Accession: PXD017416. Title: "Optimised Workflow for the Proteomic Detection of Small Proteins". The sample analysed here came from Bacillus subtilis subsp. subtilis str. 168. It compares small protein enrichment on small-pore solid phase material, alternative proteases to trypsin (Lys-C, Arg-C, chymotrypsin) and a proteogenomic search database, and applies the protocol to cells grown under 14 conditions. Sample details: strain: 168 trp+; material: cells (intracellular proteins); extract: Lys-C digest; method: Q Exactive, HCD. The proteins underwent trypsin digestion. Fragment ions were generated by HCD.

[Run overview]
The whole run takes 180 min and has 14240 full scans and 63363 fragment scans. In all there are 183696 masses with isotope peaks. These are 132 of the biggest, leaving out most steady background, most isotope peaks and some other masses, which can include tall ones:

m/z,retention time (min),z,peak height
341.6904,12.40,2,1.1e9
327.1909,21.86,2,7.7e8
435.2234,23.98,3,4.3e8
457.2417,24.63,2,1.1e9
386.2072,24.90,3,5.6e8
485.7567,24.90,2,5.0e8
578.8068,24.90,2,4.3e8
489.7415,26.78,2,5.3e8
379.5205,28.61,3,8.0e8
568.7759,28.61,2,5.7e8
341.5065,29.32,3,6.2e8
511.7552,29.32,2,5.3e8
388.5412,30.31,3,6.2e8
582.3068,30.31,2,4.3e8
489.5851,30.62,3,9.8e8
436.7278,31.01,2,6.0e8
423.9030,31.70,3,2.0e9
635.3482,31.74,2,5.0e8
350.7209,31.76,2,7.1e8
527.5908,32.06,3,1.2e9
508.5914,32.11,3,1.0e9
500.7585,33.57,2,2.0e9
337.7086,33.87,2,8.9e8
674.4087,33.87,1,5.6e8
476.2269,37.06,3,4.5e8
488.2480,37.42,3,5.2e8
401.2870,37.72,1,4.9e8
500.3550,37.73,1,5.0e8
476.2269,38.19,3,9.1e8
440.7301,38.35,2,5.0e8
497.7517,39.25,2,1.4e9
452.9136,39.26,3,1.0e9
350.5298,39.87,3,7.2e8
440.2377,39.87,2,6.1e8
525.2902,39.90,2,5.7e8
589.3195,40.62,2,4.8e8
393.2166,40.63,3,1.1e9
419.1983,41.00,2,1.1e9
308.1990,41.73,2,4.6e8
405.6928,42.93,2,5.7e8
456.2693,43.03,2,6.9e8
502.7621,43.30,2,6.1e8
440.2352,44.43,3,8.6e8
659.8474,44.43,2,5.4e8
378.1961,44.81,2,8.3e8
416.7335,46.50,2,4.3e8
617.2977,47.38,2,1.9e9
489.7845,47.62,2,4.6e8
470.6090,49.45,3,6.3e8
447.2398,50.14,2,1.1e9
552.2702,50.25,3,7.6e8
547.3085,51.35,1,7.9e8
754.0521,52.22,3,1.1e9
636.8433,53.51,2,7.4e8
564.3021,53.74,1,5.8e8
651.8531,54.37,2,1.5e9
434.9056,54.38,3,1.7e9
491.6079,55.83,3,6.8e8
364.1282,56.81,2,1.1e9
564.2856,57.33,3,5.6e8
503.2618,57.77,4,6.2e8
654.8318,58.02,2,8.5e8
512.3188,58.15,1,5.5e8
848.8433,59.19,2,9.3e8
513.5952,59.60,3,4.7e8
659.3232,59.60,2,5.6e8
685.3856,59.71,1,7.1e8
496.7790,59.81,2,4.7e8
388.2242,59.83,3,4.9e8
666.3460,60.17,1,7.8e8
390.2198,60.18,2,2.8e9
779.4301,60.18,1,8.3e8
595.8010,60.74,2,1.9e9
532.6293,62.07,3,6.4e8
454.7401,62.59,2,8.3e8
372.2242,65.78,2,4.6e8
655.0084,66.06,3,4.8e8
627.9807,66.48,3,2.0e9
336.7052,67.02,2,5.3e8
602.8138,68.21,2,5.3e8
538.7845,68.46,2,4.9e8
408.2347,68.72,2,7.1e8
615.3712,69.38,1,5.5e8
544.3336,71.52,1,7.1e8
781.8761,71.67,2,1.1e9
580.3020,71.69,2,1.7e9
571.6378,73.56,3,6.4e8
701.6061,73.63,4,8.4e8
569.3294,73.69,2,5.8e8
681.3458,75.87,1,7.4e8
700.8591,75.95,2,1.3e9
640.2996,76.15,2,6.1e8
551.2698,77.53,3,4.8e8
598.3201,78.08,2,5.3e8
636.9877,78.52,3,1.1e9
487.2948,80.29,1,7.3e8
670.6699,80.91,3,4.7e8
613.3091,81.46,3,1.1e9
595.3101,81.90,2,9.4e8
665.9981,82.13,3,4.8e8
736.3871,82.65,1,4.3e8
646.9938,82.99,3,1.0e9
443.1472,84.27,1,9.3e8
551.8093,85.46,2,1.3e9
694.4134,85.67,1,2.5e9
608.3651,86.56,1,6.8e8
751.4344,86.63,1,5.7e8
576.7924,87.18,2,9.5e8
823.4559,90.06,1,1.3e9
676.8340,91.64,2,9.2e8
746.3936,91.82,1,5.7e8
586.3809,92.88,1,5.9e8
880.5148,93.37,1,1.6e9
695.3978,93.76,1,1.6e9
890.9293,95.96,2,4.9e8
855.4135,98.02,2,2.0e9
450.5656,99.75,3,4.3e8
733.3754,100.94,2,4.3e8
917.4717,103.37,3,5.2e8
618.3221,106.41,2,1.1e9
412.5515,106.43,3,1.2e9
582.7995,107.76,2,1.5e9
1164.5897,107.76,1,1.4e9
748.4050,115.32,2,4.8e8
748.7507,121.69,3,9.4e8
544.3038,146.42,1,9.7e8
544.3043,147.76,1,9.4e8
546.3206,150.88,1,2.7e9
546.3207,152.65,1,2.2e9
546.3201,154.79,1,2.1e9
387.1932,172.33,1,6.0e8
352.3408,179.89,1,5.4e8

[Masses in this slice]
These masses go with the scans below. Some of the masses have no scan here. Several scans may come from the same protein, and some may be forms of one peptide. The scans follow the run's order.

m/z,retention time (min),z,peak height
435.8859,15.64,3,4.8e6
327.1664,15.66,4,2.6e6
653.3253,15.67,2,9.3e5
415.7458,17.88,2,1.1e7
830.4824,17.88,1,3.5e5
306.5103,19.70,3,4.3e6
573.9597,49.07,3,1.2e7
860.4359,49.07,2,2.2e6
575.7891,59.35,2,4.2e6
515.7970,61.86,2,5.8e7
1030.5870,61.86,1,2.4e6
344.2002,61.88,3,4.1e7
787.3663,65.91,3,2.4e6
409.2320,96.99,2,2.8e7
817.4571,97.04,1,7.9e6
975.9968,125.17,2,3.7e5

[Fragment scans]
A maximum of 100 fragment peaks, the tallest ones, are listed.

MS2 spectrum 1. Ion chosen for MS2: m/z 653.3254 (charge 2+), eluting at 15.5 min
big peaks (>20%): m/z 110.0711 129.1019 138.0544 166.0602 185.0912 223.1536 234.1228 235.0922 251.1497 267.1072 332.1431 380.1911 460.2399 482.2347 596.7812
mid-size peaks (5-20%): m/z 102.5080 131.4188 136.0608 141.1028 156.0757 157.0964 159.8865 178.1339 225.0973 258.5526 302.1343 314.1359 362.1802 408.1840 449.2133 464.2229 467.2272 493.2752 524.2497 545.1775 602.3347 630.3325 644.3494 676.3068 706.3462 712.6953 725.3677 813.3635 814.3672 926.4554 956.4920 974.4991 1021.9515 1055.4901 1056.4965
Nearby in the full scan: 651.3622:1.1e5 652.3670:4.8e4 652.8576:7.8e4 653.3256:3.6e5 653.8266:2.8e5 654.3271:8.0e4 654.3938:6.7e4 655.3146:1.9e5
Explained peaks:
110.07: imm(H)
157.10: internal PS-CO
185.09: internal PS
223.15: a2
225.10: internal HS
235.09: y2
251.15: b2
267.11: internal HE
314.14: y3-H2O
332.14: y3
362.18: b3-H2O
380.19: b3
460.24: y4
482.23: internal HSEK
493.28: b4
596.78: y10 2+
602.33: a5
630.33: b5
676.31: y6
813.36: y7
926.46: y8
956.49: b8-H2O
974.50: b8
1055.49: y9
1056.50: y9 13C
First choice: IHELHSEKPSE
Reliability: firm, 99%
Source protein: Ribosome-binding factor A (rbfA, P32731)

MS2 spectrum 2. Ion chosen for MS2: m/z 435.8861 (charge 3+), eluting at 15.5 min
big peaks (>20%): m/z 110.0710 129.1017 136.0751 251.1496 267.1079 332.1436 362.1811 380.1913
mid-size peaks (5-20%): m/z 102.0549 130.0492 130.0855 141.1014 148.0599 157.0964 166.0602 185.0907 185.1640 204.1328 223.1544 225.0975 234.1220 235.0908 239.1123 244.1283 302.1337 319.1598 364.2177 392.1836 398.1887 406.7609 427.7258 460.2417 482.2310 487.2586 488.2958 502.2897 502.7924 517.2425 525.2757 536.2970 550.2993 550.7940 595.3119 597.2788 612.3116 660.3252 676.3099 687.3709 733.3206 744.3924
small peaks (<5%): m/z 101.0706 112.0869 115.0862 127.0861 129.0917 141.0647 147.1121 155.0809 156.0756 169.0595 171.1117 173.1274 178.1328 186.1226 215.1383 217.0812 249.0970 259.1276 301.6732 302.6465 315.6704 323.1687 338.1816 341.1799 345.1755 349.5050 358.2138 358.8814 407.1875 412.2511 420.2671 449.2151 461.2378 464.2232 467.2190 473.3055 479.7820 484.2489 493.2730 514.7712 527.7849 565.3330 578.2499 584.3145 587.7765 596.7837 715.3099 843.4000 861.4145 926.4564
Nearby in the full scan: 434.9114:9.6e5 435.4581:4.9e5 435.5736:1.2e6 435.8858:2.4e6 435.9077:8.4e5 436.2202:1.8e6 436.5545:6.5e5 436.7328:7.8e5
Same neutral mass as scan 1, in a different charge state and at about the same time. Shared peaks include that scan's b3, b4, y2, y3, y4, y6, y8 and y10 2+.
Explained peaks:
102.05: imm(E)
110.07: imm(H)
130.05: y1-H2O
148.06: y1
217.08: y2-H2O
223.15: a2
235.09: y2
251.15: b2
315.67: b5 2+
332.14: y3
338.18: internal LHS
345.18: internal SEK
362.18: b3-H2O
380.19: b3
398.19: y7-H2O 2+
407.19: y7 2+
460.24: y4
482.23: internal HSEK
493.27: b4
587.78: y10-H2O 2+
596.78: y10 2+
676.31: y6
926.46: y8
First choice: IHELHSEKPSE
Reliability: firm, 99%
Source protein: Ribosome-binding factor A (rbfA, P32731)

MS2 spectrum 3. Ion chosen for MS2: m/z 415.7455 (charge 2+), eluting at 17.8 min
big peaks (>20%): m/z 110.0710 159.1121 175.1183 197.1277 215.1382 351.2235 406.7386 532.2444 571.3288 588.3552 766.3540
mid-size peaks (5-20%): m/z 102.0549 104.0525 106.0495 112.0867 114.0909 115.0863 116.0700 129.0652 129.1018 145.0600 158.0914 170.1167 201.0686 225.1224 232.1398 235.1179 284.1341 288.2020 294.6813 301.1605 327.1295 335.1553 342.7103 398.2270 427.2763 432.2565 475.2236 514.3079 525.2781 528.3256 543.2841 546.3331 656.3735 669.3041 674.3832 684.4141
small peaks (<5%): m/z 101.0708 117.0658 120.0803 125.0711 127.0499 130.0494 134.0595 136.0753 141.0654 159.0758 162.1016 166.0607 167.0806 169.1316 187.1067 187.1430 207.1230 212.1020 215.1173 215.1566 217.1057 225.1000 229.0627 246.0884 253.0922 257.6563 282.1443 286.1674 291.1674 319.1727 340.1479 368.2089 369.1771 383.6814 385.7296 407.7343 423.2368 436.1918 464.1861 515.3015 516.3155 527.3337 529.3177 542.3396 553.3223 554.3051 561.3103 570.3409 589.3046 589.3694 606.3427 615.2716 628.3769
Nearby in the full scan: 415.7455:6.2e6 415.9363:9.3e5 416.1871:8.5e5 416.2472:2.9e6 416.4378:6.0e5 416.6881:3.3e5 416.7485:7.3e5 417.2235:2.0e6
Explained peaks:
102.05: a1
112.09: imm(R-NH3)
117.07: internal GS-CO
127.05: internal GS-H2O
145.06: internal GS
158.09: y1-NH3
175.12: y1
215.14: a2
225.12: b2-H2O
257.66: y4-NH3 2+
282.14: b3-H2O
286.17: y5-NH3 2+
288.20: y2
294.68: y5 2+
301.16: internal GSR
342.71: y6-NH3 2+
351.22: y6 2+
369.18: b4-H2O
406.74: p-H2O 2+
427.28: y3-NH3
514.31: y4-NH3
525.28: b5-H2O
543.28: b5
570.34: y5-H2O
571.33: y5-NH3
588.36: y5
628.38: a6
656.37: b6
684.41: y6-NH3
First choice: EIGSRIR
Reliability: good, 90%
Source protein: Ribosome-binding factor A (rbfA, P32731)

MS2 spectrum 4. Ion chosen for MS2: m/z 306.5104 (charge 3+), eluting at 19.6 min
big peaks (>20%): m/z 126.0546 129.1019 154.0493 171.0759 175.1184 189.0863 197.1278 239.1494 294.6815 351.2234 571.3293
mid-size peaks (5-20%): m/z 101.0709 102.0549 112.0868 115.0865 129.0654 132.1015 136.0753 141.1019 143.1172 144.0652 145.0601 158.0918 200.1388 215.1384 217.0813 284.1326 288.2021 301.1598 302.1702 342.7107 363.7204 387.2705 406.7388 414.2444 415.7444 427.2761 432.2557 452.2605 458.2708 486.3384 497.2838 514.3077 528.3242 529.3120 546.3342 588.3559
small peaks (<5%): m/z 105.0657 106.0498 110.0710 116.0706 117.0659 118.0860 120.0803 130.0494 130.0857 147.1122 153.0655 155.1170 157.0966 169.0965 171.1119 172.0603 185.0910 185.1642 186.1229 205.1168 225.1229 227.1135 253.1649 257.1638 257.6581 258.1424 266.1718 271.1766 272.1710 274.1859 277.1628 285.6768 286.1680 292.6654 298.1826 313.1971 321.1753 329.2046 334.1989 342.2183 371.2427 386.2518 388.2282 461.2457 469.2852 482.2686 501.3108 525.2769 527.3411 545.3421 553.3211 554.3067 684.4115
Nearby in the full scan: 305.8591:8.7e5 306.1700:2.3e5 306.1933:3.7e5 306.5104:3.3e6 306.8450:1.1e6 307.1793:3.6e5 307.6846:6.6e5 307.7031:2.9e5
Relative to scan 3, this peptide measures about 87.03 Da heavier. Shared peaks include scan 3's y1, y2, y5, y5 2+ and y6 2+.
Explained peaks:
102.05: imm(E)
112.09: imm(R-NH3)
117.07: internal GS-CO
143.12: internal IG-CO
145.06: internal GS
158.09: y1-NH3
171.11: internal IG
175.12: y1
189.09: a2
217.08: b2
257.16: y4-H2O 2+
257.66: y4-NH3 2+
258.14: internal IGS
266.17: y4 2+
271.18: y2-NH3
285.68: y5-H2O 2+
286.17: y5-NH3 2+
288.20: y2
294.68: y5 2+
301.16: internal GSR
302.17: a3
342.22: y6-H2O 2+
342.71: y6-NH3 2+
351.22: y6 2+
406.74: y7-H2O 2+
414.24: internal IGSR
415.74: y7 2+
427.28: y3-NH3
514.31: y4-NH3
571.33: y5-NH3
588.36: y5
684.41: y6-NH3
First choice: SEIGSRIR
Reliability: firm, 98%
Source protein: Ribosome-binding factor A (rbfA, P32731)

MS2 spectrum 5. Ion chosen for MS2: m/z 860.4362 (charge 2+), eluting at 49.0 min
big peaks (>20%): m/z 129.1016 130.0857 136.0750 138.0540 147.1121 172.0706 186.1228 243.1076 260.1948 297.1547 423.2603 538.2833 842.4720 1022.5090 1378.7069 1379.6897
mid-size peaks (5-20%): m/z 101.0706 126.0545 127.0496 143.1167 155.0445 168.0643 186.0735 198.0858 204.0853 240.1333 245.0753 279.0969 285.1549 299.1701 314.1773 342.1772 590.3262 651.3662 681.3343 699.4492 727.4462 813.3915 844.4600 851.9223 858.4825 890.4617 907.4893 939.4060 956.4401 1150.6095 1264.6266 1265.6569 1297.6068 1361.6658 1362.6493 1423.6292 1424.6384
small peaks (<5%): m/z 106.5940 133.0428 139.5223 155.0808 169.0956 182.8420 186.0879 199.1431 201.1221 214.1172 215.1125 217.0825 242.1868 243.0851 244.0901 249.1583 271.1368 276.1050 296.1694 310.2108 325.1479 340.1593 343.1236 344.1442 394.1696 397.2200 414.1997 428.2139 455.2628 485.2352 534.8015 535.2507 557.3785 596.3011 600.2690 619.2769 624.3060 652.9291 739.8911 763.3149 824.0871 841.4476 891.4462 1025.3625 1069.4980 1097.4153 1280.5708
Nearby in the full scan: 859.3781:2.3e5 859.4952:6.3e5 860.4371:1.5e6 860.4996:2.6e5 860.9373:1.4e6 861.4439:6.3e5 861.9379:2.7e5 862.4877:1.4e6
Explained peaks:
101.07: imm(Q)
129.10: y1-H2O
130.09: y1-NH3
136.08: imm(Y)
147.11: y1
155.04: b2-NH3
172.07: b2
186.09: internal NA
186.12: internal VN-CO
214.12: internal VN
215.11: a3
242.19: y2-H2O
243.11: b3
244.09: internal DQ
260.19: y2
279.10: internal DY
285.15: internal NAV
325.15: b4-NH3
342.18: b4
423.26: y3
485.24: internal DQQI
535.25: b10 2+
538.28: y4
624.31: y10-NH3 2+
651.37: y5
681.33: b7-NH3
813.39: b8
851.92: p-NH3 2+
890.46: y7-NH3
907.49: y7
1022.51: y8
1069.50: b10
1150.61: y9
1280.57: b12-NH3
1297.61: b12
1361.67: y11-NH3
1378.71: y11
First choice: GNAVNNKDQQIDYLK
Reliability: firm, 99%
Source protein: Uncharacterized protein YfjT (yfjT, O35041)

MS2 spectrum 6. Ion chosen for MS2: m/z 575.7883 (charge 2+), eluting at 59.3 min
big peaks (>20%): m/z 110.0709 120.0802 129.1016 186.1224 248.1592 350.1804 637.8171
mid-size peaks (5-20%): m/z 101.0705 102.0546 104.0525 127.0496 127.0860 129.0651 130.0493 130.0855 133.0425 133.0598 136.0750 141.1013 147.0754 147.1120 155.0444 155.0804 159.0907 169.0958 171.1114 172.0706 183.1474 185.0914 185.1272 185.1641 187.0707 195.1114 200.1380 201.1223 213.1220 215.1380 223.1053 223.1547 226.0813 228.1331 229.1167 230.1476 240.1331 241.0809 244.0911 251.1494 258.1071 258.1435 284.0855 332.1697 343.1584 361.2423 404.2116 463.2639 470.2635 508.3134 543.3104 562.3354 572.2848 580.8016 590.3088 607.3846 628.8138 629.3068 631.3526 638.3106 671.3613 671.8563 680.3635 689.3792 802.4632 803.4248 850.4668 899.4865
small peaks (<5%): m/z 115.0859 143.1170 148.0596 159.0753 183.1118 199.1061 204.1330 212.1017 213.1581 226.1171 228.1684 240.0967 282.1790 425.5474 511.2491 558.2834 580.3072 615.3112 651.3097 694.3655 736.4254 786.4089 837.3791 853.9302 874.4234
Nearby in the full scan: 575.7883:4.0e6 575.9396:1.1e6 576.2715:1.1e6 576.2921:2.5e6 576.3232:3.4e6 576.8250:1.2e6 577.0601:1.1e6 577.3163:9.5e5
Explained peaks:
102.05: imm(E)
120.08: imm(F)
129.10: y1-H2O
130.09: y1-NH3
147.11: y1
155.04: b2-NH3
172.07: b2
230.15: y2-H2O
248.16: y2
284.09: b3-NH3
361.24: y3
508.31: y4
607.38: y5
736.43: y6
850.47: y7
First choice: GNENEVFLTK
Reliability: firm, 99%
Source protein: Serine protease Do-like HtrA (htrA, O34358)

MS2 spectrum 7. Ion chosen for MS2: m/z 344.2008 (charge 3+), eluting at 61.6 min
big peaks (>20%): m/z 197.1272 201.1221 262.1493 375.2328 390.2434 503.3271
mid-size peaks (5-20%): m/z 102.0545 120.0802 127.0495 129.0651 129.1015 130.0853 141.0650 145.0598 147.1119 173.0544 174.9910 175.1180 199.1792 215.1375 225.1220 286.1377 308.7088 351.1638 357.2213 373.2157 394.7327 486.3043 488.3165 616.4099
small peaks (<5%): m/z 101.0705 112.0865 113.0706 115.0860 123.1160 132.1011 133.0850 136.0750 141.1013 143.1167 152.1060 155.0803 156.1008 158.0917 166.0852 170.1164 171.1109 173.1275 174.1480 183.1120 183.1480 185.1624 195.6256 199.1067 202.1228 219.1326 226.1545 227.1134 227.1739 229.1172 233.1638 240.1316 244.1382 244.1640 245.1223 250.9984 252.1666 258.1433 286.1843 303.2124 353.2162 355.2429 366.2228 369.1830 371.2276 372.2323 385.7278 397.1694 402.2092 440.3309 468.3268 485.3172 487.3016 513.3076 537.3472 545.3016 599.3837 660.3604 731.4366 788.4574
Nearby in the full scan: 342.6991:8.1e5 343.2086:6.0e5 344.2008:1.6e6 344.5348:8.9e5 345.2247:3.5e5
Explained peaks:
102.05: a1
112.09: imm(R-NH3)
129.10: y1-H2O
130.09: y1-NH3
143.12: internal LG-CO
145.06: internal GD-CO
147.11: y1
171.11: internal LG
173.05: internal GD
173.13: internal IS-CO
183.11: internal IS-H2O
195.63: y3 2+
199.18: internal II-CO
201.12: internal IS
215.14: a2
225.12: b2-H2O
227.17: internal II
229.12: internal DI
244.14: internal SR
252.17: y4 2+
286.14: internal LGD
286.18: y2-NH3
303.21: y2
308.71: y5 2+
357.22: internal ISR
366.22: y6 2+
372.23: y3-H2O
373.22: y3-NH3
385.73: y7-H2O 2+
390.24: y3
394.73: y7 2+
397.17: b4-H2O
485.32: y4-H2O
486.30: y4-NH3
503.33: y4
599.38: y5-NH3
616.41: y5
731.44: y6
788.46: y7
First choice: ELGDIISRK
Reliability: firm, 99%
Source protein: Ribosome-binding factor A (rbfA, P32731)

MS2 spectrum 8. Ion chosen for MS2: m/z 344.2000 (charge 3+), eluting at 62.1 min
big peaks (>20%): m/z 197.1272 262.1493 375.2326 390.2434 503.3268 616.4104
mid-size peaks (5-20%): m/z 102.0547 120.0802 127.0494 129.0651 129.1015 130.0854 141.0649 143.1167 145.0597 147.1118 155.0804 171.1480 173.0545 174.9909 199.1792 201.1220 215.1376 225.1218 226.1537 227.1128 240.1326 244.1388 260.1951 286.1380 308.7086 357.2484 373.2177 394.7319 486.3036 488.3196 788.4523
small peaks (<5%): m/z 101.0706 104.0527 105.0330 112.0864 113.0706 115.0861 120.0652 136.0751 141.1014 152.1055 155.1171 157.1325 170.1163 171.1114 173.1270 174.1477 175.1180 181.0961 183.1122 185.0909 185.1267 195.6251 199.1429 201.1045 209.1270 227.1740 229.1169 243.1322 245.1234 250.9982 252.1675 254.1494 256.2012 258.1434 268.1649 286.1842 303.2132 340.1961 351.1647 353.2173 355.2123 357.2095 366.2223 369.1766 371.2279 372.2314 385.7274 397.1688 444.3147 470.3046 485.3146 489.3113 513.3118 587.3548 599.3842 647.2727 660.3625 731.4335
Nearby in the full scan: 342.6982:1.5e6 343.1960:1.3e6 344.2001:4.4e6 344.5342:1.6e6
Same precursor as scan 7. The peaks in common include that scan's y4, y4 2+, y5, y5 2+, y6, y6 2+, y7 and y7 2+.
Explained peaks:
102.05: a1
112.09: imm(R-NH3)
129.10: y1-H2O
130.09: y1-NH3
143.12: internal LG-CO
145.06: internal GD-CO
147.11: y1
171.11: internal LG
173.05: internal GD
173.13: internal IS-CO
183.11: internal IS-H2O
195.63: y3 2+
199.18: internal II-CO
201.12: internal IS
215.14: a2
225.12: b2-H2O
227.17: internal II
229.12: internal DI
243.13: b2
244.14: internal SR
252.17: y4 2+
286.14: internal LGD
286.18: y2-NH3
303.21: y2
308.71: y5 2+
366.22: y6 2+
372.23: y3-H2O
373.22: y3-NH3
385.73: y7-H2O 2+
390.24: y3
394.73: y7 2+
397.17: b4-H2O
470.30: internal IISR
485.31: y4-H2O
486.30: y4-NH3
503.33: y4
599.38: y5-NH3
616.41: y5
731.43: y6
788.45: y7
First choice: ELGDIISRK
Reliability: firm, 99%
Source protein: Ribosome-binding factor A (rbfA, P32731)

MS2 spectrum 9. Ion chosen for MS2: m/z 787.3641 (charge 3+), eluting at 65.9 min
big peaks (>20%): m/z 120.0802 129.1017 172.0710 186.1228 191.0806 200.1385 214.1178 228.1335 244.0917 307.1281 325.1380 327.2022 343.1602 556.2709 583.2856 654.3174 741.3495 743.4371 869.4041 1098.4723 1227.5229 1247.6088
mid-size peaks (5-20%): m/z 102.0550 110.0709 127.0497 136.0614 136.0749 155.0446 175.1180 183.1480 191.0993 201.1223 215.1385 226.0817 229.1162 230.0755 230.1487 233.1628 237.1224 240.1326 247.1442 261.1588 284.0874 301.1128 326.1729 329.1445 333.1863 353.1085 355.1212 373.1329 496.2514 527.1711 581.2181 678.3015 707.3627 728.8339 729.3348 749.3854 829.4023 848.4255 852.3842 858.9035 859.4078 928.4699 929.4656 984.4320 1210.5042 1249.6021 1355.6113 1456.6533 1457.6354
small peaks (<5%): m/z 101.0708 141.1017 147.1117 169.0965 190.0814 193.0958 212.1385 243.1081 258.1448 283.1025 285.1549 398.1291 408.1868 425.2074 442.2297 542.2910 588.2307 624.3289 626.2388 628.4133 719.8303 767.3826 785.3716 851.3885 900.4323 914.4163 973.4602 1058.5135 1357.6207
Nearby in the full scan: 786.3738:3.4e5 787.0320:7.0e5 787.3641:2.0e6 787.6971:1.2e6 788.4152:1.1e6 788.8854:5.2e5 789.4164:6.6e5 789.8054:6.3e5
Explained peaks:
101.07: imm(Q)
102.06: imm(E)
120.08: imm(F)
136.07: imm(Y)
155.04: b2-NH3
172.07: b2
175.12: y1
283.10: b3-H2O
284.09: b3-NH3
301.11: b3
333.19: y3
343.16: internal NEV
355.12: internal ENE-H2O
373.13: internal ENE
398.13: b4-NH3
496.25: y4
527.17: b5-NH3
583.29: y5
626.24: b6-NH3
654.32: y6
678.30: y12 2+
719.83: y13-H2O 2+
728.83: y13 2+
729.33: y13 2+ 13C
741.35: y7
785.37: y14 2+
851.39: y8-H2O
852.38: y8-NH3
858.90: y15 2+
859.41: y15 2+ 13C
869.40: y8
984.43: y9
1098.47: y10
1210.50: y11-NH3
1227.52: y11
1355.61: y12
1357.62: b12-H2O
1456.65: y13
First choice: GNENEVFLTKENDQSASYSAR at M+1
Reliability: good, 95%
Source protein: Serine protease Do-like HtrA (htrA, O34358)

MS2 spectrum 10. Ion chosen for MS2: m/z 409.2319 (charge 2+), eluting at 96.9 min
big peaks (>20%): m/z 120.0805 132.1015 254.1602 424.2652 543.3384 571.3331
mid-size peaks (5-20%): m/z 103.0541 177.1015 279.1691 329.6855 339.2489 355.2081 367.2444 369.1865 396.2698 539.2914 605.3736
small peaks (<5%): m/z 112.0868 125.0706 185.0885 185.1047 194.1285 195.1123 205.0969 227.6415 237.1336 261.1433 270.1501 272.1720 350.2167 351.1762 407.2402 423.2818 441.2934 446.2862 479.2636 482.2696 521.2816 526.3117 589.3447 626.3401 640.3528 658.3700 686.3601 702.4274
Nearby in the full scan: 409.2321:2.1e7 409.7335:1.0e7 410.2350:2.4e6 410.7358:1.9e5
Explained peaks:
112.09: imm(R-NH3)
120.08: imm(F)
132.10: y1
185.09: a2
261.14: b5-H2O 2+
270.15: b5 2+
279.17: y2
351.18: b3-H2O
367.24: internal PRI
369.19: b3
424.27: internal PRIG
482.27: b4
521.28: b5-H2O
539.29: b5
571.33: internal PRIGF
605.37: y5
686.36: b6
702.43: y6
First choice: DPRIGFL
Reliability: firm, 99%
Source protein: Ribosome-binding factor A (rbfA, P32731)

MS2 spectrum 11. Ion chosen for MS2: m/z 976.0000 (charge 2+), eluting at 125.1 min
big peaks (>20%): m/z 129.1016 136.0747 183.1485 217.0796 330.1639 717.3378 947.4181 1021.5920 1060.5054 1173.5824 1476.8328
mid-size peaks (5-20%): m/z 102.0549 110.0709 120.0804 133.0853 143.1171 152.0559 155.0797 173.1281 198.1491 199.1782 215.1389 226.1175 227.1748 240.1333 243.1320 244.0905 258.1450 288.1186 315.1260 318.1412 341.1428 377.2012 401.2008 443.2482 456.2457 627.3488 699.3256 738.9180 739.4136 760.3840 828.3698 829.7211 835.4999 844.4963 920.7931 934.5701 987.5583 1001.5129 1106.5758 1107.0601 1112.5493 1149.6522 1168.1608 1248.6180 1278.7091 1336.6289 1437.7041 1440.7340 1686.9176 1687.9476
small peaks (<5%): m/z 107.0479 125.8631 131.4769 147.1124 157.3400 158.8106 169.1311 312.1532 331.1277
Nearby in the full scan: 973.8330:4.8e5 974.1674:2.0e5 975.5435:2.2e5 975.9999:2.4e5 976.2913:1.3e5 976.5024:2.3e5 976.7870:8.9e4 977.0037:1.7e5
Explained peaks:
102.05: imm(E)
129.10: y1-H2O
136.07: imm(Y)
147.11: y1
155.08: internal PG
199.18: internal LL-CO
215.14: internal LT
217.08: b2
226.12: internal PGA
227.17: internal LL
243.13: internal EL
244.09: internal GAD
258.15: y2-H2O
288.12: internal ADT
312.15: b3-H2O
330.16: b3
341.14: internal PGAD
377.20: y3
443.25: b4
699.33: y7-H2O
717.34: y7
760.38: b7-H2O
828.37: y8-H2O
947.42: y9
1060.51: y10
1173.58: y11
1437.70: y13
First choice: SELLATYLLTEPGADTEK
Reliability: firm, 99%
Source protein: 2,3-diketo-5-methylthiopentyl-1-phosphate enolase (mtnW, O31666)

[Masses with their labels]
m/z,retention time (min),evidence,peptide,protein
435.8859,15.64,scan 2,IHELHSEKPSE,rbfA
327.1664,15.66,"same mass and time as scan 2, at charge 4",IHELHSEKPSE,rbfA
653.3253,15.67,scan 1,IHELHSEKPSE,rbfA
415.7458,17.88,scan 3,EIGSRIR,rbfA
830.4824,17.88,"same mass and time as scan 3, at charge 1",EIGSRIR,rbfA
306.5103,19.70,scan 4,SEIGSRIR,rbfA
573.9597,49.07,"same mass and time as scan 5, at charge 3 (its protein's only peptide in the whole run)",GNAVNNKDQQIDYLK,yfjT (rests on one peptide)
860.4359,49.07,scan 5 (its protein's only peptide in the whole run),GNAVNNKDQQIDYLK,yfjT (rests on one peptide)
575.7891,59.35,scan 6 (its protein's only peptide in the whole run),GNENEVFLTK,htrA (rests on one peptide)
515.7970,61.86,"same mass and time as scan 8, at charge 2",ELGDIISRK,rbfA
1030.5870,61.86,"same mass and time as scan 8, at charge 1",ELGDIISRK,rbfA
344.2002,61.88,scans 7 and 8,ELGDIISRK,rbfA
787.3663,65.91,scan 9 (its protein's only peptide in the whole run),GNENEVFLTKENDQSASYSAR at M+1,htrA (rests on one peptide)
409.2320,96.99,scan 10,DPRIGFL,rbfA
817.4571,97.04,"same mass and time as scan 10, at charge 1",DPRIGFL,rbfA
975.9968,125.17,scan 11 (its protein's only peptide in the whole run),SELLATYLLTEPGADTEK,mtnW (rests on one peptide)

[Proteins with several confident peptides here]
- Scans 1, 2, 3, 4, 7, 8 and 10: 5 peptides of Ribosome-binding factor A (rbfA, P32731). These scans cover residues 15-23, 26-32, 75-82 and 107-117 of its 117 residues.
- Scans 6 and 9: 2 peptides of Serine protease Do-like HtrA (htrA, O34358). These scans cover residues 12-32 of its 449 residues.